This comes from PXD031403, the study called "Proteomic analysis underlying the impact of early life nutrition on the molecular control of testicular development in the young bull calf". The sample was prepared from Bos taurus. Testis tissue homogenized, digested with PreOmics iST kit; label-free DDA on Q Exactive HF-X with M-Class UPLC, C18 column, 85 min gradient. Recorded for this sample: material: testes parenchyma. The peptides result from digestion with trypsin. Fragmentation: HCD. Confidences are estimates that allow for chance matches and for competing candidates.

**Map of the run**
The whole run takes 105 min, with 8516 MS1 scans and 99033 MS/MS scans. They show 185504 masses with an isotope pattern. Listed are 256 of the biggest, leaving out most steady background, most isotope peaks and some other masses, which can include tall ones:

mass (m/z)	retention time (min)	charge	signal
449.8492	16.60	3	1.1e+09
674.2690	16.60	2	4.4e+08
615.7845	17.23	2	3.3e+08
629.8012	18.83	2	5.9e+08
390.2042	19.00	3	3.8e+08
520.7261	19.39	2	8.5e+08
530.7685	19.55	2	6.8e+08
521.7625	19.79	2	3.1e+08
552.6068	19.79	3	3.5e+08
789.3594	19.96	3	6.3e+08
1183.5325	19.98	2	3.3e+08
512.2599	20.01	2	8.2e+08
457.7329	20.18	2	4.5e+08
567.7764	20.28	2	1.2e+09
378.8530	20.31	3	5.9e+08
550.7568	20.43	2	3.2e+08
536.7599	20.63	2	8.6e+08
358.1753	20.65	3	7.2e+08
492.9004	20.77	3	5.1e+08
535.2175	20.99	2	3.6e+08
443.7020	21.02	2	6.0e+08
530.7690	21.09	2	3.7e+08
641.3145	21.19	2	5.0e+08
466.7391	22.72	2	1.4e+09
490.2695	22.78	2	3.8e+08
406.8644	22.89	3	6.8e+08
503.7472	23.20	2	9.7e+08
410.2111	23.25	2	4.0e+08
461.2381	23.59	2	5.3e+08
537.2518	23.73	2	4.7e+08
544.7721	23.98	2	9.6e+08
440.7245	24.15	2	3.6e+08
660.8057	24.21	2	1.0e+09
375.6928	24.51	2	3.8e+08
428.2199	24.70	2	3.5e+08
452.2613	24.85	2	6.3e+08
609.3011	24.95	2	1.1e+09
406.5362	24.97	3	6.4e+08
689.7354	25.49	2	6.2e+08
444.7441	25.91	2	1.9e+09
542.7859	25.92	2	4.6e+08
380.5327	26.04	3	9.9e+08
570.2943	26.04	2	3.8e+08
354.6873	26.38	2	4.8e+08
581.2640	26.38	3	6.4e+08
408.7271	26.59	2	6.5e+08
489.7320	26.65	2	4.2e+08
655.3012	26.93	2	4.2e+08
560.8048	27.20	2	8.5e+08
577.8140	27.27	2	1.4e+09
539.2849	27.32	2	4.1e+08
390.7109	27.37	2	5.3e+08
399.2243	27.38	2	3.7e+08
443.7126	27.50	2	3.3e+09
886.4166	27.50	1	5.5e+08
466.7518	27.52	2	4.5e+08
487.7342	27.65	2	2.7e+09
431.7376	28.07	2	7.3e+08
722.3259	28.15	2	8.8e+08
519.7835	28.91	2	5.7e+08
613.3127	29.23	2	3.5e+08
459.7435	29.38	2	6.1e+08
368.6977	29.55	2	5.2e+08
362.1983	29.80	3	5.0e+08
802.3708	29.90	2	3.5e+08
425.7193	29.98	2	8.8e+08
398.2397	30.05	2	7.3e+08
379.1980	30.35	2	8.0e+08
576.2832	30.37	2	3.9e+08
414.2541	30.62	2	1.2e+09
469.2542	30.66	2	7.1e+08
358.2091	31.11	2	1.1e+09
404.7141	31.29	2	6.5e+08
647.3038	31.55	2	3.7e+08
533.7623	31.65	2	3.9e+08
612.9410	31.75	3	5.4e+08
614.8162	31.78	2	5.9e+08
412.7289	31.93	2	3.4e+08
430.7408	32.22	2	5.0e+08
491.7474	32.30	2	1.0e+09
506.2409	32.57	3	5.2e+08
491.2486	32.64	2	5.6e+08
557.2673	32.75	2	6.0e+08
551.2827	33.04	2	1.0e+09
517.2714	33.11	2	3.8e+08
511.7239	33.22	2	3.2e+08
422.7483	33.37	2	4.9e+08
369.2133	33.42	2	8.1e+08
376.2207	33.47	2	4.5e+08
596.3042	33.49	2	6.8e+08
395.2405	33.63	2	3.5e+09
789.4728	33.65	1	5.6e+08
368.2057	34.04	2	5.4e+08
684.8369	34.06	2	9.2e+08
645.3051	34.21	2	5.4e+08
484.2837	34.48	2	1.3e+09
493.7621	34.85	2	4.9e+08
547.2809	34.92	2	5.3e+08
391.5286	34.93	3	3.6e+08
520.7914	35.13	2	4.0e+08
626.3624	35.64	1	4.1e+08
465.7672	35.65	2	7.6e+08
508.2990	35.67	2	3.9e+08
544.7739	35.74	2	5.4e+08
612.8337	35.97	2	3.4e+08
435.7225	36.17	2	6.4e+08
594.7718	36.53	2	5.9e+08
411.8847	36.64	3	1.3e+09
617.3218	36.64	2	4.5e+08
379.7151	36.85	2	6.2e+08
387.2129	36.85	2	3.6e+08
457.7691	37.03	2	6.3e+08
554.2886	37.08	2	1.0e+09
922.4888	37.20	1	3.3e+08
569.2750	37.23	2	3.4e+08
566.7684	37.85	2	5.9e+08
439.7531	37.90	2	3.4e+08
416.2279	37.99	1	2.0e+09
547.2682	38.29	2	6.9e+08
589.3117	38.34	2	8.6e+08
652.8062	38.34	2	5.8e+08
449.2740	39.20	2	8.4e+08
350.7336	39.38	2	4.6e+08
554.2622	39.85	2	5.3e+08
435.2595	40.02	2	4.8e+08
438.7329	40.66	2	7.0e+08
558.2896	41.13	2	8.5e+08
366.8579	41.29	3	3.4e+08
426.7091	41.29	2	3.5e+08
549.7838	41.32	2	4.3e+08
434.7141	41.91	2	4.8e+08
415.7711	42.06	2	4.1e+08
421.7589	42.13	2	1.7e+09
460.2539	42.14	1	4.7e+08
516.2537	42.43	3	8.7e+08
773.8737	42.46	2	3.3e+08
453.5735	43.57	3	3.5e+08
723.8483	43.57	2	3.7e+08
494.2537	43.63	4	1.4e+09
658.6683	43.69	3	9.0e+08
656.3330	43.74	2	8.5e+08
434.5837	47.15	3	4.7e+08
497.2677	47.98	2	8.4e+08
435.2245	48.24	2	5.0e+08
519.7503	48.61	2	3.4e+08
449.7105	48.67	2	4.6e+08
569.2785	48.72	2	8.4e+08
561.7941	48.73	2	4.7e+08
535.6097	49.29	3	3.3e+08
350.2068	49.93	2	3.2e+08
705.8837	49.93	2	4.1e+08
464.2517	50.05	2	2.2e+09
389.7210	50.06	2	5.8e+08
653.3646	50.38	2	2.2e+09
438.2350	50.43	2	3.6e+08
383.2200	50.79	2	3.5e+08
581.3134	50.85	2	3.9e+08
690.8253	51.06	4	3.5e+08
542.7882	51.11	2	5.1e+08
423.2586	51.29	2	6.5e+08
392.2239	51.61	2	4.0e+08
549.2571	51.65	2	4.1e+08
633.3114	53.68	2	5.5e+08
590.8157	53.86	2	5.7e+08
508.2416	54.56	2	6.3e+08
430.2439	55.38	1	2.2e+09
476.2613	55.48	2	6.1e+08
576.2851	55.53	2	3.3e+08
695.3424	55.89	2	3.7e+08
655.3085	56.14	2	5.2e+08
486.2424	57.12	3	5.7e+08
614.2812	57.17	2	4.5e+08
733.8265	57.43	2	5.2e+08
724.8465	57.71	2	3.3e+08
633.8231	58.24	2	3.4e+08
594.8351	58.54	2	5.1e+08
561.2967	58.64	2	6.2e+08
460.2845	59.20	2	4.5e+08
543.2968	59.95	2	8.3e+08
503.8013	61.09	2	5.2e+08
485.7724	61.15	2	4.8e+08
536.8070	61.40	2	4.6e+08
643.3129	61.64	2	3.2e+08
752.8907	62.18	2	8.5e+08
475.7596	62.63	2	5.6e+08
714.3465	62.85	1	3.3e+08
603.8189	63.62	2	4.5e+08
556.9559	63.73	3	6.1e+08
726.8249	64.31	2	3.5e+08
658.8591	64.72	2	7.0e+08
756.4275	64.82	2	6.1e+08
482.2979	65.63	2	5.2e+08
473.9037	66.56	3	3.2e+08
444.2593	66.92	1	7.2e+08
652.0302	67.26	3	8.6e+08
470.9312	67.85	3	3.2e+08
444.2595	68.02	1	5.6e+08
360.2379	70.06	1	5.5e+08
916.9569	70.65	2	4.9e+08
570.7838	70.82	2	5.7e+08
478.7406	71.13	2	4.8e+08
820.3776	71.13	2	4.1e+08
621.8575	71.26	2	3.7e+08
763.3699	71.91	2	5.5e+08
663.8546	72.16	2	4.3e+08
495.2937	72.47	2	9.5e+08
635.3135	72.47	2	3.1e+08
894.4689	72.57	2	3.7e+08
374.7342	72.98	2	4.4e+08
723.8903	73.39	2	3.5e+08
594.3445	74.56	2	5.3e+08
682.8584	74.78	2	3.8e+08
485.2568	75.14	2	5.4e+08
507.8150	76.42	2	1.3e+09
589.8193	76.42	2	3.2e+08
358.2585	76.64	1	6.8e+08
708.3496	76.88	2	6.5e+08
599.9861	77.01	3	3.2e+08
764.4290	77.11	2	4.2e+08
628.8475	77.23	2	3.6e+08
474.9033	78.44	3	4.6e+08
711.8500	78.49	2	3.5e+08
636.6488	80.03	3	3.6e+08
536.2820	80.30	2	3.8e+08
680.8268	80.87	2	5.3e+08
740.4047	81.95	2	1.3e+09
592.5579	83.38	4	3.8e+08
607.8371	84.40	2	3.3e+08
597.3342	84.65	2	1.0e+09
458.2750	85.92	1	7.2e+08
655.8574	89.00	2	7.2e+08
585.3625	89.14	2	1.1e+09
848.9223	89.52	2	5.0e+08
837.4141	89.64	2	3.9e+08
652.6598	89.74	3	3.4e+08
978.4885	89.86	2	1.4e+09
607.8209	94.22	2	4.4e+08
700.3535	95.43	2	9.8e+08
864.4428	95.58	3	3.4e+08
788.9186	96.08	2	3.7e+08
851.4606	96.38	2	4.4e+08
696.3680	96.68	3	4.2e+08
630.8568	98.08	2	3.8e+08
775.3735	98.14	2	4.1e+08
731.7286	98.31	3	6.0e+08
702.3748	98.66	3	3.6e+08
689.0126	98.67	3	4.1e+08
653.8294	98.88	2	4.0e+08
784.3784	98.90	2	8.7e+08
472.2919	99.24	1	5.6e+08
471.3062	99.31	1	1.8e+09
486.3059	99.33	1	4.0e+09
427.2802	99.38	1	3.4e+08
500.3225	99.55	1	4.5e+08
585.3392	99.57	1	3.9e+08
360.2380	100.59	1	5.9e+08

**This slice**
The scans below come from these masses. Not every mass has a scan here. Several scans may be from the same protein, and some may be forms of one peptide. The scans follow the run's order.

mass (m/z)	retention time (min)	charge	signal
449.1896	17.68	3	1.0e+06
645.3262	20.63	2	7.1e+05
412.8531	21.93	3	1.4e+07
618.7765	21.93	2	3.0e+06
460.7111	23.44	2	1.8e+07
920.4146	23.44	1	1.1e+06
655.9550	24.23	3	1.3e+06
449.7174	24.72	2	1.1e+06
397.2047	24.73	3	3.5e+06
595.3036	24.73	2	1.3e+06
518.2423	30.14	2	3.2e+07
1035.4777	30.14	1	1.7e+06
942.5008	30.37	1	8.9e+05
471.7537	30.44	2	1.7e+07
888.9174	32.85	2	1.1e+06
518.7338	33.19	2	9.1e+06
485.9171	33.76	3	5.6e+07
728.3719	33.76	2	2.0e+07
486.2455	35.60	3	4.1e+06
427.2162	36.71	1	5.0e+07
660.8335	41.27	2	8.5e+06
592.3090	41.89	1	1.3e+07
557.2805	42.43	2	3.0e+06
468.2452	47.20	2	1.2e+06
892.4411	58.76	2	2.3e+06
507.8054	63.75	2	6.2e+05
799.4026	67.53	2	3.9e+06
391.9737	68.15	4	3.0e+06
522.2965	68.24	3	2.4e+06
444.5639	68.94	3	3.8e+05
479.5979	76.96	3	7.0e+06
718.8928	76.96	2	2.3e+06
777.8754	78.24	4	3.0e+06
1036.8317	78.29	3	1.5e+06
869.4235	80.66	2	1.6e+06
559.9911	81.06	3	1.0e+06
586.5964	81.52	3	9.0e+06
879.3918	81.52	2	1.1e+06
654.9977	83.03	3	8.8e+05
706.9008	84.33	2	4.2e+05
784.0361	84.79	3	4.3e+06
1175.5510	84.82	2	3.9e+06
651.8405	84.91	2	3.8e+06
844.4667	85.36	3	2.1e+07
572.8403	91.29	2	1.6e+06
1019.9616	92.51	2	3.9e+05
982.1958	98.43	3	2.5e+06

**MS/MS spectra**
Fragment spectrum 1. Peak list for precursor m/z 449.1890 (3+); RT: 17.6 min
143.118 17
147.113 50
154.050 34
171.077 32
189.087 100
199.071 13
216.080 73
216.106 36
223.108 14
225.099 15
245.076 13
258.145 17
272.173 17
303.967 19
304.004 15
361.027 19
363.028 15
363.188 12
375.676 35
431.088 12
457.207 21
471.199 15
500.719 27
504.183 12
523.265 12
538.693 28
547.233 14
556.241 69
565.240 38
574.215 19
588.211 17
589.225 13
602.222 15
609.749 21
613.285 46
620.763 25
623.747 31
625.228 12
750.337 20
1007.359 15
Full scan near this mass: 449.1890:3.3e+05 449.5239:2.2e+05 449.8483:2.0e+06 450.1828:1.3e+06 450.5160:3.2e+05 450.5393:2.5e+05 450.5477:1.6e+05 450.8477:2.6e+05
ID: SEESYHYSSEK (99%)
From: Double-stranded RNA-specific adenosine deaminase (ADAR, A0AAA9S255)
Peak annotations: 147.11 y1+, 363.19 y3+, 613.29 y5+, 750.34 y6+, 375.68 y6++, 457.21 y7++, 500.72 y8++, 565.24 y9++, 258.15 y2-H2O+, 556.24 y9-H2O++, 620.76 y10-H2O++, 199.07 b2-H2O+, 189.09 a2+

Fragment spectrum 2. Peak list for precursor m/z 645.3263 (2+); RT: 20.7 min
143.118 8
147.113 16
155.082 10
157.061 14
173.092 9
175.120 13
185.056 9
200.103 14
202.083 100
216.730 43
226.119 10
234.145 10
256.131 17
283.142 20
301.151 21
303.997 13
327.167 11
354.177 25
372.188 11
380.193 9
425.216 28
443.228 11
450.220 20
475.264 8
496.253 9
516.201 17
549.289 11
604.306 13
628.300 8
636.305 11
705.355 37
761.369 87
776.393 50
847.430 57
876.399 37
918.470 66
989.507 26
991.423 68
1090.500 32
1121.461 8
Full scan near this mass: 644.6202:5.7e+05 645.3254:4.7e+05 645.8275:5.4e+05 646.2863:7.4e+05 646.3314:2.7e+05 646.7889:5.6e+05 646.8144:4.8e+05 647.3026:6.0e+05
ID: GAATAAAATETAQR (99%)
From: Ferrochelatase, mitochondrial (FECH, P22600)
Peak annotations: 175.12 y1+, 475.26 y4+, 604.31 y5+, 705.36 y6+, 776.39 y7+, 847.43 y8+, 918.47 y9+, 989.51 y10+, 200.10 b3+, 301.15 b4+, 372.19 b5+, 443.23 b6+, 283.14 b4-H2O+, 354.18 b5-H2O+, 425.22 b6-H2O+, 496.25 b7-H2O+, 155.08 int AT-H2O, 173.09 int AT

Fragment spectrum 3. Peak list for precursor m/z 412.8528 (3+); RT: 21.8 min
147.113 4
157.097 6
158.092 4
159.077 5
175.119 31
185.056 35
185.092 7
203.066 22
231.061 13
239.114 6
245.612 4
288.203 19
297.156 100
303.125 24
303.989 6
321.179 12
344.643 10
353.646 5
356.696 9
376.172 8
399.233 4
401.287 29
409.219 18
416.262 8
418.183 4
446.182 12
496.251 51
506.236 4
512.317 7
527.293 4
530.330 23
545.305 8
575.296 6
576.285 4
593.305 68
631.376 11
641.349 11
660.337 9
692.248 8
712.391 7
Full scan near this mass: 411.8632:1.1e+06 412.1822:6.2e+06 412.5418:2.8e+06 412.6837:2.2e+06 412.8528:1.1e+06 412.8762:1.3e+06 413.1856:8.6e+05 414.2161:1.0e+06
ID: C(cam)REMDEQIR (99%)
From: Tropomyosin 3 (TPM3, A0AAA9TRC9)
Peak annotations: 175.12 y1+, 288.20 y2+, 416.26 y3+, 545.31 y4+, 660.34 y5+, 446.18 b3+, 692.25 b5+, 158.09 y1-NH3+, 399.23 y3-NH3+, 527.29 y4-H2O+, 418.18 a3+
Likely co-fragmented peptide: THHNDTELIR (3+, m/z 412.54): 239.11 b2+, 376.17 b3+, 401.29 y3+, 530.33 y4+, 631.38 y5+

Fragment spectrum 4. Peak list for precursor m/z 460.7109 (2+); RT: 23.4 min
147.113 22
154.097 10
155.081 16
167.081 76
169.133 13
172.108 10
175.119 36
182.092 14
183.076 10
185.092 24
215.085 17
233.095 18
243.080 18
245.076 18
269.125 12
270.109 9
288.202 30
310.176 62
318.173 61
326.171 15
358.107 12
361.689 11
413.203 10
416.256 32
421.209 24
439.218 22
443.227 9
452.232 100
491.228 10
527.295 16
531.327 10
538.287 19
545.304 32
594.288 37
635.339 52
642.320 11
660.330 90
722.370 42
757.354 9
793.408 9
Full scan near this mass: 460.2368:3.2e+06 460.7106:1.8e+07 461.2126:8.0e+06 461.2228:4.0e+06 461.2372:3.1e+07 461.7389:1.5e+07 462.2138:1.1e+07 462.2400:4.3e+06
Compared with scan 3, this peptide measures about 316.13 Da lighter. Recurring here: scan 3's y1+, y2+, y4+ and y5+.
ID: EMDEQIR (99%)
From: Tropomyosin 3 (TPM3, A0AAA9TRC9)
Peak annotations: 175.12 y1+, 288.20 y2+, 545.30 y4+, 660.33 y5+, 527.30 y4-H2O+, 642.32 y5-H2O+, 243.08 b2-H2O+, 358.11 b3-H2O+, 233.10 a2+
Likely co-fragmented peptide: QASPVEYK (2+, m/z 461.24): 147.11 y1+, 310.18 y2+, 439.22 y3+, 538.29 y4+, 635.34 y5+, 722.37 y6+, 793.41 y7+

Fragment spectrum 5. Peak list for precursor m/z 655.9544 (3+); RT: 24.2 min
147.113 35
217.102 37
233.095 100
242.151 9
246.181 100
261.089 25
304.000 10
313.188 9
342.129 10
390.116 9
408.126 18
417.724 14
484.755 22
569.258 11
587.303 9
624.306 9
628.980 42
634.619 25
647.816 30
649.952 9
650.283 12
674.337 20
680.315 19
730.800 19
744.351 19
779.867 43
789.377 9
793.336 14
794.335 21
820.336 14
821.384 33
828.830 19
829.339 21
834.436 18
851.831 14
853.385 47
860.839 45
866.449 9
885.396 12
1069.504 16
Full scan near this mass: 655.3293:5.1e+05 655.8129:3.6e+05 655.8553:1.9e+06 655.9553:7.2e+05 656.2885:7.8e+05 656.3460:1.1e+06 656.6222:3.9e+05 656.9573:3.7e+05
ID: unassigned

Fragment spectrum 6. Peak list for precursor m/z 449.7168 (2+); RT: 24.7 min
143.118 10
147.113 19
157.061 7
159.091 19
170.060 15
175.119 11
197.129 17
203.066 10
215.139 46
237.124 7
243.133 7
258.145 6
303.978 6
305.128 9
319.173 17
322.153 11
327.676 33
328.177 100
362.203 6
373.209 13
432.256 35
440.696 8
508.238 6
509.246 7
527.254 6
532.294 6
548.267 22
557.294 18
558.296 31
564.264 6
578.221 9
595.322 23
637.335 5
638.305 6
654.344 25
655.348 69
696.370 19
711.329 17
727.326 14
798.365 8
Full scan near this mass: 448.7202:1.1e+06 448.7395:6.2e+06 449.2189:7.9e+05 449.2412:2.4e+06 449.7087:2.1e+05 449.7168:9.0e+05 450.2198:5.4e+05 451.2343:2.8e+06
ID: SDTYLSGR (99%)
From: Rbmy (D3JUI7)
Peak annotations: 175.12 y1+, 319.17 y3+, 432.26 y4+, 595.32 y5+, 696.37 y6+, 203.07 b2+

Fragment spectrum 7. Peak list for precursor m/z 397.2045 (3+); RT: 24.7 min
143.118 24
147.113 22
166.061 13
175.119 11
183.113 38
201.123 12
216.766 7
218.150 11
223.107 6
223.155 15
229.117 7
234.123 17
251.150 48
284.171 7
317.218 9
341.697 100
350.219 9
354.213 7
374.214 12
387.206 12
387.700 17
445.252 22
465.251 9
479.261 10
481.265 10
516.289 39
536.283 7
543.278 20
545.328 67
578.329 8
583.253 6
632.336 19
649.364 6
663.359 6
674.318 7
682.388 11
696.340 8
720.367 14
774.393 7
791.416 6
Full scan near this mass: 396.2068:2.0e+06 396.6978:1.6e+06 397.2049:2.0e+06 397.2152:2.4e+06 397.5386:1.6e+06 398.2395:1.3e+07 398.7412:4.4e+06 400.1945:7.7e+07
ID: KEGDLMAAQAR (99%)
From: Prelamin-A/C (LMNA, A0AAA9SIS5)
Peak annotations: 175.12 y1+, 374.21 y3+, 445.25 y4+, 516.29 y5+, 543.28 b5+, 674.32 b6+

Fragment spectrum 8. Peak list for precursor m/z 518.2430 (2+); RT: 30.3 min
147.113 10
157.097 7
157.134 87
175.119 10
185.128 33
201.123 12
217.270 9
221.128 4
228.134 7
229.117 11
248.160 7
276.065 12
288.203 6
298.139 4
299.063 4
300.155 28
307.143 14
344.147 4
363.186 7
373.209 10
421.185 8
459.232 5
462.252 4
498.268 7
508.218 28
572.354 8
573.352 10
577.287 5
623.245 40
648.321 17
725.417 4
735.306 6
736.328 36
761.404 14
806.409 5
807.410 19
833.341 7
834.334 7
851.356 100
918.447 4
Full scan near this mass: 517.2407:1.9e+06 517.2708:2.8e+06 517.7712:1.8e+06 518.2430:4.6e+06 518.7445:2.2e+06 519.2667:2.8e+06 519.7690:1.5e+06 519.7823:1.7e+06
ID: ALDLDSNC(cam)K (99%)
From: Stress-induced-phosphoprotein 1 (STIP1, Q3ZBZ8)
Peak annotations: 147.11 y1+, 307.14 y2+, 421.19 y3+, 508.22 y4+, 623.25 y5+, 736.33 y6+, 851.36 y7+, 185.13 b2+, 300.16 b3+, 833.34 y7-H2O+, 834.33 y7-NH3+, 157.13 a2+, 201.12 int LD-CO, 229.12 int LD, 344.15 int DLD

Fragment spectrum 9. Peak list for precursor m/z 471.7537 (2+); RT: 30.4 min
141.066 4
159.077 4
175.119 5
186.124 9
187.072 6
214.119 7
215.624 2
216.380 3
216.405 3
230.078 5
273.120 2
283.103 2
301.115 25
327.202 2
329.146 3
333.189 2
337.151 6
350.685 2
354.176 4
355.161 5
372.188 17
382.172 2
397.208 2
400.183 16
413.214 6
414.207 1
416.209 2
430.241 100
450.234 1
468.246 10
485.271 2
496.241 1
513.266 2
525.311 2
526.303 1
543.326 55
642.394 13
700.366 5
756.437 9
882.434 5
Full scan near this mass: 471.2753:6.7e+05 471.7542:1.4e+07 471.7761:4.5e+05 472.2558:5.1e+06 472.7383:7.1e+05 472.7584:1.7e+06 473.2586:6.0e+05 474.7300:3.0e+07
ID: ADNVIPGTR (99%)
From: Inositol-3-phosphate synthase 1 (ISYNA1, Q2NL29)
Peak annotations: 175.12 y1+, 333.19 y3+, 430.24 y4+, 215.62 y4++, 543.33 y5+, 642.39 y6+, 756.44 y7+, 187.07 b2+, 301.12 b3+, 400.18 b4+, 513.27 b5+, 413.21 y4-NH3+, 525.31 y5-H2O+, 526.30 y5-NH3+, 283.10 b3-H2O+, 382.17 b4-H2O+, 496.24 b5-NH3+, 159.08 a2+, 273.12 a3+, 372.19 a4+, 485.27 a5+, 186.12 int NV-CO, 214.12 int NV, 230.08 int DN, 327.20 int NVI, 329.15 int DNV

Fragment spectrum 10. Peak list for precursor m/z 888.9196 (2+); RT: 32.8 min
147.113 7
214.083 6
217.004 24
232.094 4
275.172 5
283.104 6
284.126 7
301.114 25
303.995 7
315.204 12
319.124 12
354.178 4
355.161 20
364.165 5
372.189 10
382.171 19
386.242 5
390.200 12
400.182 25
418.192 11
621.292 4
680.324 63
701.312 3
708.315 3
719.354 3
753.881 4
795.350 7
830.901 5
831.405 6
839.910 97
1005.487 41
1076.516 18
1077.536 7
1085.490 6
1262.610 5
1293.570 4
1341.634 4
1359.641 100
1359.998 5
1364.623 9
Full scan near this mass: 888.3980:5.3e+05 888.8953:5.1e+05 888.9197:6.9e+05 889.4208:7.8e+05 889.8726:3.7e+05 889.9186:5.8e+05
ID: SSGSVPGEAPLSSSGSDGAK (99%)
From: Nuclear pore complex protein Nup214 (NUP214, F1MH31)
Peak annotations: 147.11 y1+, 275.17 y3+, 390.20 y4+, 621.29 y7+, 708.32 y8+, 795.35 y9+, 1005.49 y11+, 1076.52 y12+, 1359.64 y15+, 680.32 y15++, 232.09 b3+, 319.12 b4+, 418.19 b5+, 701.31 b8+, 372.19 y4-H2O+, 1341.63 y15-H2O+, 214.08 b3-H2O+, 301.11 b4-H2O+, 400.18 b5-H2O+, 284.13 int PGE, 355.16 int PGEA

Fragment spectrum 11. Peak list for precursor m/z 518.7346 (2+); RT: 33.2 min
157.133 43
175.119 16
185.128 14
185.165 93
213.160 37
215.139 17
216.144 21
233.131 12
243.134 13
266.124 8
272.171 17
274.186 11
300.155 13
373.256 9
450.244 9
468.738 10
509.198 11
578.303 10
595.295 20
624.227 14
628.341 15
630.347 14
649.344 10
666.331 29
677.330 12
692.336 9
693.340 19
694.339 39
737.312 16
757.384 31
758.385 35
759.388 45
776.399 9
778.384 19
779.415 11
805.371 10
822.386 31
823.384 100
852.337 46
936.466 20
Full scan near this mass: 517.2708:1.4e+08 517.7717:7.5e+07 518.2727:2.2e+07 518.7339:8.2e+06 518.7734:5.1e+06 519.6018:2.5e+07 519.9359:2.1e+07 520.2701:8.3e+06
Against scan 8, this peptide measures about 0.98 Da heavier. The peaks in common include that scan's b2+ and b3+. Shifted by that mass: scan 8's y4+ to 509.20, y5+ to 624.23, y6+ to 737.31, y7+ to 852.34.
ID: ALDLDSN(deam)C(cam)K (95%)
From: Stress-induced-phosphoprotein 1 (STIP1, Q3ZBZ8)
Peak annotations: 509.20 y4+, 624.23 y5+, 737.31 y6+, 852.34 y7+, 185.13 b2+, 300.16 b3+, 157.13 a2+

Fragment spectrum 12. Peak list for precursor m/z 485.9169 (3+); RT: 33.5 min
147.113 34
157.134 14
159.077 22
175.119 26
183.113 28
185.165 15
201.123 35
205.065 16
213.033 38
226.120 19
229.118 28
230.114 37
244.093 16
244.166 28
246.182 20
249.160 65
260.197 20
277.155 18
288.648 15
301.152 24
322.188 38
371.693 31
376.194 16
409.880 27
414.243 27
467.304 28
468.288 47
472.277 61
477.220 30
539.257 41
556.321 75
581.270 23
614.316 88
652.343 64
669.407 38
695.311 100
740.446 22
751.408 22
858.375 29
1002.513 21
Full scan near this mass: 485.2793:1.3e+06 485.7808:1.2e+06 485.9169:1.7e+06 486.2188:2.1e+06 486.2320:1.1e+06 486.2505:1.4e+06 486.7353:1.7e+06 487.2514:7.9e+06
ID: LDPQNHVLYSNR (99%)
From: Stress-induced-phosphoprotein 1 (STIP1, Q3ZBZ8)
Peak annotations: 175.12 y1+, 376.19 y3+, 539.26 y4+, 652.34 y5+, 751.41 y6+, 1002.51 y8+, 614.32 y10++, 409.88 y10+++, 229.12 b2+, 201.12 a2+, 477.22 int PQNH

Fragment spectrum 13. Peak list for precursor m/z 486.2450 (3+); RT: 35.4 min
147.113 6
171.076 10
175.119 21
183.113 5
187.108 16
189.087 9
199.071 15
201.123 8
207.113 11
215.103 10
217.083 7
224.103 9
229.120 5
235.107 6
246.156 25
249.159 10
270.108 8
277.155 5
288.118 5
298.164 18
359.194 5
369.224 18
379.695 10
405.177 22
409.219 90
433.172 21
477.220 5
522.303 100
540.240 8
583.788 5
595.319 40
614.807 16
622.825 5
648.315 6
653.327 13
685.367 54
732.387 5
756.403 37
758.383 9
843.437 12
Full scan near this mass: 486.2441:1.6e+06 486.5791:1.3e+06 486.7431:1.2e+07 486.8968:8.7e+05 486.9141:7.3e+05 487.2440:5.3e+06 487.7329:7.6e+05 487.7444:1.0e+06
Compared with scan 12, this peptide measures about 0.98 Da heavier. Recurring here: scan 12's b2+ and y1+. Shifted by that mass, divided by the ion's charge: that scan's y4+ to 540.24, y5+ to 653.33, y10++ to 614.81.
ID: LDPQNHVLYSN(deam)R (60%)
From: Stress-induced-phosphoprotein 1 (STIP1, Q3ZBZ8), if the peptide is right
Peak annotations: 175.12 y1+, 540.24 y4+, 653.33 y5+, 614.81 y10++, 229.12 b2+, 201.12 a2+

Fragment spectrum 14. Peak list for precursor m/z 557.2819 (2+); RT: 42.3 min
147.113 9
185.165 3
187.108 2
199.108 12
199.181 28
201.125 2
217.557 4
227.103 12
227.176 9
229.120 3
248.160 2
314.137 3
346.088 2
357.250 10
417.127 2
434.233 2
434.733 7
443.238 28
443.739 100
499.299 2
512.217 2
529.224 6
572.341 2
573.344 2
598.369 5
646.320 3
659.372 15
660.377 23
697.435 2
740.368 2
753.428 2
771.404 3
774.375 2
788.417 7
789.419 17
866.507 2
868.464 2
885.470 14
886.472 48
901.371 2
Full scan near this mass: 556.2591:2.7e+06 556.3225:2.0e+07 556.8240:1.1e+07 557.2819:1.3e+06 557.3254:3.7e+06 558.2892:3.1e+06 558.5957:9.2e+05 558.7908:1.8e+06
ID: DDDAVVQVPR (90%)
From: Nuclear pore complex protein Nup214 (NUP214, F1MH31)
Peak annotations: 499.30 y4+, 598.37 y5+, 697.44 y6+, 346.09 b3+, 417.13 b4+
Likely co-fragmented peptide: LLPESSQPLK (2+, m/z 556.32): 147.11 y1+, 227.18 b2+, 357.25 y3+, 572.34 y5+, 659.37 y6+, 788.42 y7+, 885.47 y8+

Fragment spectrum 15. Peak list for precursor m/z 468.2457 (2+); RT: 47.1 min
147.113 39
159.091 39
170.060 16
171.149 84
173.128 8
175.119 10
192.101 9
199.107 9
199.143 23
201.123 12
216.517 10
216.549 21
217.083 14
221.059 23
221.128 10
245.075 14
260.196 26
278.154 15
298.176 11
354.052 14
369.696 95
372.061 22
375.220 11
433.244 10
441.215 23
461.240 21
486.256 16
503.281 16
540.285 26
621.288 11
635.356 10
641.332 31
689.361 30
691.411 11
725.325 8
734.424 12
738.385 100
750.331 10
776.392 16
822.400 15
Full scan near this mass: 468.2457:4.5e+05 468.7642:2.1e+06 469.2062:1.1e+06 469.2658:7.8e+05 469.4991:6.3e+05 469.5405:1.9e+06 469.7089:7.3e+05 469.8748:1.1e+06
ID: DEFVQIGK (85%)
From: Nucleoporin 210 (NUP210, F1MPW7)
Peak annotations: 147.11 y1+, 691.41 y6+, 245.08 b2+, 217.08 a2+
Likely co-fragmented peptide: VVPTVYMK (2+, m/z 468.76): 199.14 b2+, 278.15 y2+, 441.22 y3+, 540.29 y4+, 641.33 y5+, 738.39 y6+

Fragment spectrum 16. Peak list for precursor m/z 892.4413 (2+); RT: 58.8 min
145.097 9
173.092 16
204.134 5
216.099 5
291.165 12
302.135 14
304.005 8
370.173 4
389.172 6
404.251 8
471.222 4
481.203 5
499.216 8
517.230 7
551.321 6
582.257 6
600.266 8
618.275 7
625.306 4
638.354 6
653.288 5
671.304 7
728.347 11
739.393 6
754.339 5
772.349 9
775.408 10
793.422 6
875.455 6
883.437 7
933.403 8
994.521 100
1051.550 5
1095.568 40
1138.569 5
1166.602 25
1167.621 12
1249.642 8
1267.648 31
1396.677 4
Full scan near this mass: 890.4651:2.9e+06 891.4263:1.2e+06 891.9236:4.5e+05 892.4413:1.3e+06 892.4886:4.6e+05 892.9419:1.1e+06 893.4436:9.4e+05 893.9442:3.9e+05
ID: TAESQTATPSATSFLSGK (99%)
From: Double-stranded RNA-specific adenosine deaminase (ADAR, A0AAA9S255)
Peak annotations: 204.13 y2+, 291.17 y3+, 404.25 y4+, 551.32 y5+, 638.35 y6+, 739.39 y7+, 994.52 y10+, 1095.57 y11+, 1166.60 y12+, 1267.65 y13+, 173.09 b2+, 302.14 b3+, 389.17 b4+, 517.23 b5+, 618.28 b6+, 793.42 y8-NH3+, 1249.64 y13-H2O+, 499.22 b5-H2O+, 600.27 b6-H2O+, 671.30 b7-H2O+, 772.35 b8-H2O+, 145.10 a2+, 883.44 parent-H2O++, 216.10 int SQ

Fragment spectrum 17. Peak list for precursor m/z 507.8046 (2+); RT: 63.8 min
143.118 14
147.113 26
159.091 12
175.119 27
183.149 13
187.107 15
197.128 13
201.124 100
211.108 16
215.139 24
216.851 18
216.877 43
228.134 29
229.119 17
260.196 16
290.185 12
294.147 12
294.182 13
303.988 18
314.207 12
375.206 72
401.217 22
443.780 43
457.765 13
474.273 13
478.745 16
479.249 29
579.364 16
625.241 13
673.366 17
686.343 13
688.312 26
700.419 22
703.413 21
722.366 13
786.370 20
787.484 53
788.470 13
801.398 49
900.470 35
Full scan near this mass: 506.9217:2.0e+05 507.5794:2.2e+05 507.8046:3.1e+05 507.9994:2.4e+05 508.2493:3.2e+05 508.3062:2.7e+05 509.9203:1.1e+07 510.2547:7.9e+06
ID: VQSLLVPMK (98%)
From: Nuclear pore complex protein Nup214 (NUP214, F1MH31)
Peak annotations: 147.11 y1+, 375.21 y3+, 474.27 y4+, 294.18 y5++, 787.48 y7+, 228.13 b2+, 211.11 b2-NH3+, 314.21 int SLL

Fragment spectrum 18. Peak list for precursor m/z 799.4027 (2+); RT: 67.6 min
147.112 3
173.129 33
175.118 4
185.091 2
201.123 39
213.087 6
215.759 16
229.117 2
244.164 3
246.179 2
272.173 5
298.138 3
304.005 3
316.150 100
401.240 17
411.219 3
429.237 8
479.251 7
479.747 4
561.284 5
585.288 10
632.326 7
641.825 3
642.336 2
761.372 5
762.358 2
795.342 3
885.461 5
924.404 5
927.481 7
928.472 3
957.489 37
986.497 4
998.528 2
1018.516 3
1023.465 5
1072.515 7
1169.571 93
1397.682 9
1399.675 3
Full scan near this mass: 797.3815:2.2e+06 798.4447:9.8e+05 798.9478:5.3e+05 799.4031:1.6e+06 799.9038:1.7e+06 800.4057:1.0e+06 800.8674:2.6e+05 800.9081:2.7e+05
ID: TVDIPDPVEAGEEVK (99%)
From: a variant or close relative of Protein-glutamine gamma-glutamyltransferase 2 (TGM2, P51176)
Peak annotations: 147.11 y1+, 246.18 y2+, 561.28 y5+, 632.33 y6+, 761.37 y7+, 957.49 y9+, 479.25 y9++, 1072.52 y10+, 1169.57 y11+, 585.29 y11++, 641.83 y12++, 1397.68 y13+, 201.12 b2+, 316.15 b3+, 429.24 b4+, 298.14 b3-H2O+, 411.22 b4-H2O+, 173.13 a2+, 401.24 a4+, 185.09 int PD-CO, 213.09 int PD, 229.12 int DI

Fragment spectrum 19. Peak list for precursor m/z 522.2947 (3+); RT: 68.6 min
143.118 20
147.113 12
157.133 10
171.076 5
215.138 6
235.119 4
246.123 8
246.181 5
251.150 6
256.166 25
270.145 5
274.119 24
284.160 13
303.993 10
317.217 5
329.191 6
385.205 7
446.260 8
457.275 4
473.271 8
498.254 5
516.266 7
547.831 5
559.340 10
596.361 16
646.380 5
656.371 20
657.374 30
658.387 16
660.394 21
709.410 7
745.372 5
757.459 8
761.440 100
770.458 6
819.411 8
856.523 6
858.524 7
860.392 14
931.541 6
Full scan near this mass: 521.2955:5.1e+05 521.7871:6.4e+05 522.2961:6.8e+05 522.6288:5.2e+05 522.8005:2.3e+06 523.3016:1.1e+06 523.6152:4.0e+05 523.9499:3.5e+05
ID: FPEPHVVLEELKK (90%)
From: Selenoprotein H (SELENOH, A0AAA9TXF1)
Peak annotations: 147.11 y1+, 646.38 y5+, 858.52 y7+, 547.83 y9++, 596.36 y10++, 709.41 y12++, 473.27 y12+++

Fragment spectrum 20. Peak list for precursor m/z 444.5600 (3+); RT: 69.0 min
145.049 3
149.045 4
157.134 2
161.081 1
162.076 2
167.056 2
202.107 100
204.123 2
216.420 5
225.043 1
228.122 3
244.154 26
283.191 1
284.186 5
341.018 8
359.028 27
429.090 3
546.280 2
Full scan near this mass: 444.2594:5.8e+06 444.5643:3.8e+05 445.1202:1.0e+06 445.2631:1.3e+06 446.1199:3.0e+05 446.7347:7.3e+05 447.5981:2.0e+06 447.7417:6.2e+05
ID: LALDMEIHAYR (45%)
From: Prelamin-A/C (LMNA, A0AAA9SIS5), if the peptide is right
Peak annotations: 546.28 y4+, 161.08 y2-NH3++, 157.13 a2+

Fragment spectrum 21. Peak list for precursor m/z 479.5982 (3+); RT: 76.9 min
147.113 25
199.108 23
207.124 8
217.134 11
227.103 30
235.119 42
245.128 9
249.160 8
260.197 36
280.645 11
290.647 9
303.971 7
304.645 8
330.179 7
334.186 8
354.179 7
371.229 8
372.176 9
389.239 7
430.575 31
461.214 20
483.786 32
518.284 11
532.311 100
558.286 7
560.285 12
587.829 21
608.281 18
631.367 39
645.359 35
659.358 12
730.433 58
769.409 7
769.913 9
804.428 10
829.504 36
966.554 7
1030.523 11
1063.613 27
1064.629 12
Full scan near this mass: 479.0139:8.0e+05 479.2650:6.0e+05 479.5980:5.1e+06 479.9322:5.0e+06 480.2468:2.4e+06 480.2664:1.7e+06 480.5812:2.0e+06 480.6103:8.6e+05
Relative to scan 19, this peptide measures about 128.09 Da lighter. Shared peaks include that scan's y1+. Shifted by that mass, divided by the ion's charge: that scan's y5+ to 518.28 (y4+ here), y7+ to 730.43 (y6+ here), y9++ to 483.79 (y8++ here), y10++ to 532.31 (y9++ here), y12++ to 645.36 (y11++ here).
ID: FPEPHVVLEELK (99%)
From: Selenoprotein H (SELENOH, A0AAA9TXF1)
Peak annotations: 147.11 y1+, 260.20 y2+, 389.24 y3+, 518.28 y4+, 631.37 y5+, 730.43 y6+, 829.50 y7+, 966.55 y8+, 483.79 y8++, 1063.61 y9+, 532.31 y9++, 645.36 y11++, 430.58 y11+++, 245.13 b2+, 608.28 b5+, 304.65 b5++, 354.18 b6++, 371.23 y3-H2O+, 587.83 y10-H2O++, 217.13 a2+, 199.11 int PE-CO, 207.12 int PH-CO, 227.10 int PE, 235.12 int PH, 334.19 int PHV, 372.18 int LEE, 461.21 int PEPH, 560.29 int PEPHV

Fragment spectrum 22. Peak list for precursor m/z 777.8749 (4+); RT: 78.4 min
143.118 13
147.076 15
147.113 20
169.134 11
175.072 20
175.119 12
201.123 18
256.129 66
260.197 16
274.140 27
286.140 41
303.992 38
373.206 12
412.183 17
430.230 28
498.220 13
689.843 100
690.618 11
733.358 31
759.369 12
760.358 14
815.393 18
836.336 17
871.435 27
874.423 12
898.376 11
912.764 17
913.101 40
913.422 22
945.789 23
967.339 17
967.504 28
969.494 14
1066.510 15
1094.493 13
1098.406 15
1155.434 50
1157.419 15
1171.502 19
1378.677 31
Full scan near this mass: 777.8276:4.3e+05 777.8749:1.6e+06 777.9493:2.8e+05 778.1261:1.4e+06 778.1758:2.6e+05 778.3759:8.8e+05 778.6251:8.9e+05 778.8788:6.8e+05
ID: SSVVDDMVHSNPVLYSPGEQPDHC(cam)VVIK (90%)
From: Inositol-3-phosphate synthase 1 (ISYNA1, Q2NL29)
Peak annotations: 147.11 y1+, 260.20 y2+, 967.50 y8+, 1378.68 y12+, 689.84 y12++, 733.36 y13++, 871.44 y15++, 969.49 y17++, 759.37 y20+++, 874.42 y23+++, 912.76 y24+++, 945.79 y25+++, 175.07 b2+, 274.14 b3+, 373.21 b4+, 1171.50 b11+, 256.13 b3-H2O+, 147.08 a2+, 412.18 int PGEQ, 913.10 y24+++ M+1
Likely co-fragmented peptide: GLDIGMMDMC(cam)PGEK (2+, m/z 777.33): 286.14 b3+, 430.23 y4+, 1098.41 y9+, 1155.43 y10+

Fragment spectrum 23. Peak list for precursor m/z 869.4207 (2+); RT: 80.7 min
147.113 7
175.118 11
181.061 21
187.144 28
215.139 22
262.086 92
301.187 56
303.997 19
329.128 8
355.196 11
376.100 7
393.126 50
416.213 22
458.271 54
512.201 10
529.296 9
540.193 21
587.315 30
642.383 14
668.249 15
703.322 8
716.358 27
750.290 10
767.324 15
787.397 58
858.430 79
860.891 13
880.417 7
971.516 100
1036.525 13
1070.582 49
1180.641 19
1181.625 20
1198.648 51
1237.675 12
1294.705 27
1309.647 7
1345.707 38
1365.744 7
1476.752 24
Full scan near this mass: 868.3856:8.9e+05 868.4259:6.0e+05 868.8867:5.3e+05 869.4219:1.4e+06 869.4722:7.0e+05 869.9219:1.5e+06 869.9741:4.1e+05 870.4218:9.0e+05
ID: NM(ox)MFQVLAAEEPSVR (99%)
From: Sepiapterin reductase (SPR, Q17QK8)
Peak annotations: 175.12 y1+, 458.27 y4+, 587.32 y5+, 716.36 y6+, 787.40 y7+, 858.43 y8+, 971.52 y9+, 1070.58 y10+, 1198.65 y11+, 1345.71 y12+, 1476.75 y13+, 262.09 b2+, 393.13 b3+, 540.19 b4+, 668.25 b5+, 767.32 b6+, 1180.64 y11-H2O+, 1181.63 y11-NH3+, 329.13 b3-CH4SO+, 376.10 b3-NH3+, 703.32 b6-CH4SO+, 750.29 b6-NH3+, 512.20 a4+
Likely co-fragmented peptide: TLASAGGPDNLVLLDPGK (2+, m/z 869.47): 147.11 y1+, 215.14 b2+, 301.19 y3+, 416.21 y4+, 529.30 y5+, 642.38 y6+, 1237.68 y12+, 1294.71 y13+, 1365.74 y14+

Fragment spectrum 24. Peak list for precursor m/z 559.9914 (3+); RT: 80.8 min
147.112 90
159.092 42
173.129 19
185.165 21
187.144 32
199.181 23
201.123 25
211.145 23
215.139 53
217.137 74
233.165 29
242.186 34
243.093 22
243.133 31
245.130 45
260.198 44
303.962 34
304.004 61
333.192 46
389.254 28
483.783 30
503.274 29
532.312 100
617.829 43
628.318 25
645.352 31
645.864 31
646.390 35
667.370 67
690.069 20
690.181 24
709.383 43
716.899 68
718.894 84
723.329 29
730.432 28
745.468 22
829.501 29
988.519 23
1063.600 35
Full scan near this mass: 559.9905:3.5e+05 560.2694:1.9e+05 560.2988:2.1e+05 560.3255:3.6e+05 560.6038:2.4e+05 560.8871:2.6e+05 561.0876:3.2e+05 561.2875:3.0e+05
Relative to scan 21, the neutral mass is about 241.18 Da heavier. The peaks in common include scan 21's y1+, y2+, y6+, y7+, y8++, y9++ and y11++.
ID: LKFPEPHVVLEELK (99%)
From: Selenoprotein H (SELENOH, A0AAA9TXF1)
Peak annotations: 147.11 y1+, 260.20 y2+, 730.43 y6+, 829.50 y7+, 483.78 y8++, 532.31 y9++, 645.35 y11++, 718.89 y12++, 242.19 b2+, 389.25 b3+

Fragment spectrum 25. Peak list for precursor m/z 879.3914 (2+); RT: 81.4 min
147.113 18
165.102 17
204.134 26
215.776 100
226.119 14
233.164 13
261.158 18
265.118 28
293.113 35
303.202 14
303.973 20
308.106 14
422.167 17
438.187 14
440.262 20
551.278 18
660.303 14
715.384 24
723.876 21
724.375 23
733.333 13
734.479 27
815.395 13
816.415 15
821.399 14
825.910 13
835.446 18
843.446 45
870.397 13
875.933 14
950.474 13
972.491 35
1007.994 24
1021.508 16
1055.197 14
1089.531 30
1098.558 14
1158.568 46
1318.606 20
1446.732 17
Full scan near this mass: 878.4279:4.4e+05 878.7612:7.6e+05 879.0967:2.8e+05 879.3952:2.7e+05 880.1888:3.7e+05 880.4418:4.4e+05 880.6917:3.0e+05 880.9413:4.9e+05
ID: EYFC(cam)WEGAFQHVGK (99%)
From: Elongation factor 1-gamma (EEF1G, Q3SZV3)
Peak annotations: 147.11 y1+, 204.13 y2+, 303.20 y3+, 440.26 y4+, 715.38 y6+, 843.45 y8+, 972.49 y9+, 1158.57 y10+, 1318.61 y11+, 733.33 y12++, 293.11 b2+, 422.17 b3-H2O+, 265.12 a2+, 308.11 int FC(cam)

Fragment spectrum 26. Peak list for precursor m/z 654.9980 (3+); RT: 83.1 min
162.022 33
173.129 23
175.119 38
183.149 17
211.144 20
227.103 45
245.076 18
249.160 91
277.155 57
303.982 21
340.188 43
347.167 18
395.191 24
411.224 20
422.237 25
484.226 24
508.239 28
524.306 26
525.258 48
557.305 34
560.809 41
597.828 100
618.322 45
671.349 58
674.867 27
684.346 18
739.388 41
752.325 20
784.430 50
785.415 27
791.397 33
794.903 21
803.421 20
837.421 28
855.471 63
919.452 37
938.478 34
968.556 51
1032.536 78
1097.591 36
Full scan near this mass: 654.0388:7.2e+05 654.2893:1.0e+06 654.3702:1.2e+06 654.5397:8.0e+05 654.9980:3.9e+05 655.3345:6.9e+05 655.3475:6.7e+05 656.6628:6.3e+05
ID: EDLQELN(deam)DRLAVYIDR (98%)
From: Prelamin-A/C (LMNA, A0AAA9SIS5)
Peak annotations: 175.12 y1+, 560.81 y9++, 618.32 y10++, 674.87 y11++, 739.39 y12++, 803.42 y13++, 245.08 b2+, 837.42 b14++, 794.90 y13-NH3++

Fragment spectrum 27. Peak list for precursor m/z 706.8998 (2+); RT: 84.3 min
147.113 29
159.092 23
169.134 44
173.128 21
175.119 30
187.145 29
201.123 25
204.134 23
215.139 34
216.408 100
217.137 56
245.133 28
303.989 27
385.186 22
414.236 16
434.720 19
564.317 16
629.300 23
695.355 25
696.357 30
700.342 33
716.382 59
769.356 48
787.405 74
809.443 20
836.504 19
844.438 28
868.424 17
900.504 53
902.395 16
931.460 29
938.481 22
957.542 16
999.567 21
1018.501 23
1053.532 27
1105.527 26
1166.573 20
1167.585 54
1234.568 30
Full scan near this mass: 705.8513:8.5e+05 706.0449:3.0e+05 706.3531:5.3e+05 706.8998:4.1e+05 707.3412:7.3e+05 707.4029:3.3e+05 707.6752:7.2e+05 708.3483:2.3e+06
ID: TLAQVLAPLM(ox)SPR (99%)
From: Sepiapterin reductase (SPR, Q17QK8)
Peak annotations: 175.12 y1+, 716.38 y6+, 900.50 y8+, 999.57 y9+, 564.32 y10++, 215.14 b2+, 414.24 b4+, 836.50 y8-CH4SO+, 187.15 a2+
Likely co-fragmented peptide: HTFSGVASVESSSGEAFHVGK (3+, m/z 707.34): 147.11 y1+, 204.13 y2+, 700.34 b7+, 844.44 y8+, 931.46 y9+, 1018.50 y10+, 1105.53 y11+, 1234.57 y12+

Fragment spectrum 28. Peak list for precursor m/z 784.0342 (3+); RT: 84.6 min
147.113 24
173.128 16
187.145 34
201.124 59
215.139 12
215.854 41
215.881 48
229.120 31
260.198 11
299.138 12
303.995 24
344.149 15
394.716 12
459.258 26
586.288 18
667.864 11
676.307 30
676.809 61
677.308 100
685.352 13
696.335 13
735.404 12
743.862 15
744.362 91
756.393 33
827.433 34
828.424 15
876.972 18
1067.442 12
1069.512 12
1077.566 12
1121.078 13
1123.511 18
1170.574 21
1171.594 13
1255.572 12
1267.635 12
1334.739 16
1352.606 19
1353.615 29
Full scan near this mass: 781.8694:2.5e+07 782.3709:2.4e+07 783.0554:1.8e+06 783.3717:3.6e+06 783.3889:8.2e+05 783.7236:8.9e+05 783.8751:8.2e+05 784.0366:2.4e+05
ID: DLDPTNM(ox)TYITNQAAVYFEK (99%)
From: Stress-induced-phosphoprotein 1 (STIP1, Q3ZBZ8)
Peak annotations: 147.11 y1+, 586.29 y4+, 685.35 y5+, 756.39 y6+, 827.43 y7+, 1069.51 y9+, 1170.57 y10+, 229.12 b2+, 344.15 b3+, 1067.44 b9+, 201.12 a2+

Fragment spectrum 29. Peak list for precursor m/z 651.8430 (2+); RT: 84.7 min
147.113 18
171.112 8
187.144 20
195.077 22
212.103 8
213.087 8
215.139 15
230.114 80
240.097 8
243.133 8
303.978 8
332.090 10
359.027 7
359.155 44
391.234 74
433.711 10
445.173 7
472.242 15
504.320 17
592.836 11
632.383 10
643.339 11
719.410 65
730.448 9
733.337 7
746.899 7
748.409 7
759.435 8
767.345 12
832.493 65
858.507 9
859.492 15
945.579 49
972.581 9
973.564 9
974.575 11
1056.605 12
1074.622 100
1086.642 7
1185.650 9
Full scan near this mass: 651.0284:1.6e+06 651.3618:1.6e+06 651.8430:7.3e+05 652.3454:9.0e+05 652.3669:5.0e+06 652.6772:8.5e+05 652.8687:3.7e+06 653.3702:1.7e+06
ID: TLELLDELGDGK (90%)
From: Double-stranded RNA-specific adenosine deaminase (ADAR, A0AAA9S255)
Peak annotations: 147.11 y1+, 733.34 y7+, 215.14 b2+, 359.16 y4-NH3+, 472.24 y5-NH3+, 187.14 a2+, 643.34 parent-NH3++
Likely co-fragmented peptide: TQELLSQLPFK (2+, m/z 652.37): 230.11 b2+, 391.23 y3+, 504.32 y4+, 719.41 y6+, 832.49 y7+, 945.58 y8+, 1074.62 y9+

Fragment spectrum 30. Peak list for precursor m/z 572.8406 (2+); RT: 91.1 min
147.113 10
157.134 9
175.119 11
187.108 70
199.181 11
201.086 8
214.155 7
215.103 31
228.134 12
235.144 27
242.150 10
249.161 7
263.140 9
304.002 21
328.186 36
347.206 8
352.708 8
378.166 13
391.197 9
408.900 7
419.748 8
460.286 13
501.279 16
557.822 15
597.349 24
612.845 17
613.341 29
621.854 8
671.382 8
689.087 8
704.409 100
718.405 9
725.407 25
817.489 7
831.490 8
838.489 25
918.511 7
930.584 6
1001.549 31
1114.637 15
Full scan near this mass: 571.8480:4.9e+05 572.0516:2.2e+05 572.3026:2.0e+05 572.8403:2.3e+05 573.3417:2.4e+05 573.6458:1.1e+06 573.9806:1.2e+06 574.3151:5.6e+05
ID: VDLLPLYVGR (90%)
From: Protein-glutamine gamma-glutamyltransferase 2 (TGM2, P51176)
Peak annotations: 175.12 y1+, 704.41 y6+, 352.71 y6++, 817.49 y7+, 930.58 y8+, 215.10 b2+, 328.19 b3+, 187.11 a2+
Likely co-fragmented peptide: DVYVQLYLQHLTAR (3+, m/z 573.65): 347.21 y3+, 378.17 b3+, 460.29 y4+, 597.35 y5+, 725.41 y6+, 838.49 y7+, 1001.55 y8+, 1114.64 y9+

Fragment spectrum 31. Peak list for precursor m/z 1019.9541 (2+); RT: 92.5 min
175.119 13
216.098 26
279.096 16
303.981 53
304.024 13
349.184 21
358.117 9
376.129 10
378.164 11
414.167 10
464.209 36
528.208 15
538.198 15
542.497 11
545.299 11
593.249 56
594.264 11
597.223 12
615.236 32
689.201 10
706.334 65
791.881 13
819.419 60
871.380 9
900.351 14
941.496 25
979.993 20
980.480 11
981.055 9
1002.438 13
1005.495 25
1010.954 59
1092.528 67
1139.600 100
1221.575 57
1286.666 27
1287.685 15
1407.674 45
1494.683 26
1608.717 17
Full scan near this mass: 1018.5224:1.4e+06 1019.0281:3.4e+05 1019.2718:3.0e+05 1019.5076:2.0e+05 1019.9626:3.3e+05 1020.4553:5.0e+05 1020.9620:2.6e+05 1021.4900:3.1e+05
ID: QSSQNSWESWLLEDSSR (90%)
From: Nuclear pore complex protein Nup214 (NUP214, F1MH31)
Peak annotations: 175.12 y1+, 349.18 y3+, 464.21 y4+, 593.25 y5+, 706.33 y6+, 819.42 y7+, 1005.50 y8+, 1092.53 y9+, 1221.58 y10+, 1494.68 y12+, 1608.72 y13+, 216.10 b2+, 414.17 b4-NH3+, 528.21 b5-NH3+, 615.24 b6-NH3+, 1010.95 parent-H2O++
Likely co-fragmented peptide: DYVC(cam)SQFPTPEAVLEGAR (2+, m/z 1019.98): 279.10 b2+, 378.16 b3+, 538.20 b4+, 900.35 b7+, 1139.60 y11+, 1286.67 y12+

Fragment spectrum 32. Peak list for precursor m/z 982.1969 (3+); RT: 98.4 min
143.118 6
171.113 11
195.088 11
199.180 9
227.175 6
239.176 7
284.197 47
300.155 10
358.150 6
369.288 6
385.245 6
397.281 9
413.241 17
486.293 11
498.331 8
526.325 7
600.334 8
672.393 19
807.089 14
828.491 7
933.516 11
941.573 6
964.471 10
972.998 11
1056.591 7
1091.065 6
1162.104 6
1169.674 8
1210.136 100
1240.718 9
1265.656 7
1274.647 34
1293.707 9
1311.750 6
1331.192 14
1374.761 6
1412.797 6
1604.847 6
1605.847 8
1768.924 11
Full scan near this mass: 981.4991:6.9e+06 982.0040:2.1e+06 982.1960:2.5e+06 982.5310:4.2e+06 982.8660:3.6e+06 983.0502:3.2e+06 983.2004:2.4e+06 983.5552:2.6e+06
ID: GLLIEPAANSYLLAERDIYLENPEIK (60%)
From: Protein-glutamine gamma-glutamyltransferase 2 (TGM2, P51176), if the peptide is right
Peak annotations: 486.29 y4+, 600.33 y5+, 1210.14 y21++, 1274.65 y22++, 1331.19 y23++, 171.11 b2+, 284.20 b3+, 397.28 b4+, 526.33 b5+, 1265.66 y22-H2O++, 143.12 a2+, 369.29 a4+, 498.33 a5+, 199.18 int LL-CO, 227.18 int LL
Likely co-fragmented peptide: VPGIDATAALDIGVPDVTLK (2+, m/z 983.05): 672.39 y6+, 941.57 y9+, 1056.59 y10+, 1169.67 y11+, 1240.72 y12+, 1293.71 b14+, 1311.75 y13+, 1412.80 y14+, 1604.85 b17+

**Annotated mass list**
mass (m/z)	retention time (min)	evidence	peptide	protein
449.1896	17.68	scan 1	SEESYHYSSEK	ADAR
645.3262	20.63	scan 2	GAATAAAATETAQR	FECH
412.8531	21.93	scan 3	C(cam)REMDEQIR	TPM3
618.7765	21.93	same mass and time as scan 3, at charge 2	C(cam)REMDEQIR	TPM3
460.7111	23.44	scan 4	EMDEQIR	TPM3
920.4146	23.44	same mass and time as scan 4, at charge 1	EMDEQIR	TPM3
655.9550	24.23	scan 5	unassigned	-
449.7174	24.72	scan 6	SDTYLSGR	Rbmy (D3JUI7)
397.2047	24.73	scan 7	KEGDLMAAQAR	LMNA
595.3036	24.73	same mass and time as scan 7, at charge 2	KEGDLMAAQAR	LMNA
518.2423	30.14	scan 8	ALDLDSNC(cam)K	STIP1
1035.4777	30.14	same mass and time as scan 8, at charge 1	ALDLDSNC(cam)K	STIP1
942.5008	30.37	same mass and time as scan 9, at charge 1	ADNVIPGTR	ISYNA1
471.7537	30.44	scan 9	ADNVIPGTR	ISYNA1
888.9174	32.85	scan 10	SSGSVPGEAPLSSSGSDGAK	NUP214
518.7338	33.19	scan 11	ALDLDSN(deam)C(cam)K	STIP1
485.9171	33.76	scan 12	LDPQNHVLYSNR	STIP1
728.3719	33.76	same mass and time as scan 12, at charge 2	LDPQNHVLYSNR	STIP1
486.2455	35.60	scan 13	LDPQNHVLYSN(deam)R (uncertain)	STIP1, if the peptide is right
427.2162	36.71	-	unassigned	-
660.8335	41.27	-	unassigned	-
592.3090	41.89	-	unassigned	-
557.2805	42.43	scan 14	DDDAVVQVPR	NUP214
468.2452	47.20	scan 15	DEFVQIGK	NUP210
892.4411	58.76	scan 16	TAESQTATPSATSFLSGK	ADAR
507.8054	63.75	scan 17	VQSLLVPMK	NUP214
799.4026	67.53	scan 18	TVDIPDPVEAGEEVK	a variant or close relative of TGM2
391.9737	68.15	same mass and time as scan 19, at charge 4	FPEPHVVLEELKK	SELENOH
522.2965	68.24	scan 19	FPEPHVVLEELKK	SELENOH
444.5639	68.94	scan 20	LALDMEIHAYR (only a guess)	LMNA, if the peptide is right
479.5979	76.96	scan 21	FPEPHVVLEELK	SELENOH
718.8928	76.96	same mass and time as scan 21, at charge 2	FPEPHVVLEELK	SELENOH
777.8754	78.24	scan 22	SSVVDDMVHSNPVLYSPGEQPDHC(cam)VVIK	ISYNA1
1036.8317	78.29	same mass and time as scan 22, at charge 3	SSVVDDMVHSNPVLYSPGEQPDHC(cam)VVIK	ISYNA1
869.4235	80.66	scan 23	NM(ox)MFQVLAAEEPSVR	SPR
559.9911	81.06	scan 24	LKFPEPHVVLEELK	SELENOH
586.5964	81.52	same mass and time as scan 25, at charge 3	EYFC(cam)WEGAFQHVGK	EEF1G
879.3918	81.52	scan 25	EYFC(cam)WEGAFQHVGK	EEF1G
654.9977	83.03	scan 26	EDLQELN(deam)DRLAVYIDR	LMNA
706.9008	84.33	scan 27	TLAQVLAPLM(ox)SPR	SPR
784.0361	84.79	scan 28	DLDPTNM(ox)TYITNQAAVYFEK	STIP1
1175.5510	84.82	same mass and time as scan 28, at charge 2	DLDPTNM(ox)TYITNQAAVYFEK	STIP1
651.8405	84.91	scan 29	TLELLDELGDGK	ADAR
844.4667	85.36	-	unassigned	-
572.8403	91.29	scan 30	VDLLPLYVGR	TGM2
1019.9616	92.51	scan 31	QSSQNSWESWLLEDSSR	NUP214
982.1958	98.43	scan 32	GLLIEPAANSYLLAERDIYLENPEIK (uncertain)	TGM2, if the peptide is right

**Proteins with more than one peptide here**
- Scans 1, 16 and 29: 3 peptides of Double-stranded RNA-specific adenosine deaminase (ADAR, A0AAA9S255). These scans cover residues 216-227, 606-616 and 621-638 of its 1251 residues.
- Scans 3 and 4: 2 peptides of Tropomyosin 3 (TPM3, A0AAA9TRC9). These scans cover residues 154-162 of its 280 residues.
- Scans 7 and 26: 2 peptides of Prelamin-A/C (LMNA, A0AAA9SIS5). These scans cover residues 33-48 and 123-133 of its 716 residues. Scan 20 may belong here too.
- Scans 8, 11, 12 and 28: 3 peptides of Stress-induced-phosphoprotein 1 (STIP1, Q3ZBZ8). These scans cover residues 33-44, 253-272 and 454-462 of its 543 residues. Scan 13 may belong here too.
- Scans 9 and 22: 2 peptides of Inositol-3-phosphate synthase 1 (ISYNA1, Q2NL29). These scans cover residues 192-200 and 357-384 of its 557 residues.
- Scans 10, 14, 17 and 31: 4 peptides of Nuclear pore complex protein Nup214 (NUP214, F1MH31). These scans cover residues 136-144, 384-400, 538-557 and 1051-1060 of its 2141 residues.
- Scans 18 and 30: 2 peptides of Protein-glutamine gamma-glutamyltransferase 2 (TGM2, P51176) or of its close relatives. Scan 32 may belong here too.
- Scans 19, 21 and 24: 3 peptides of Selenoprotein H (SELENOH, A0AAA9TXF1). These scans cover residues 105-119 of its 122 residues.
- Scans 23 and 27: 2 peptides of Sepiapterin reductase (SPR, Q17QK8). These scans cover residues 28-40 and 184-198 of its 267 residues.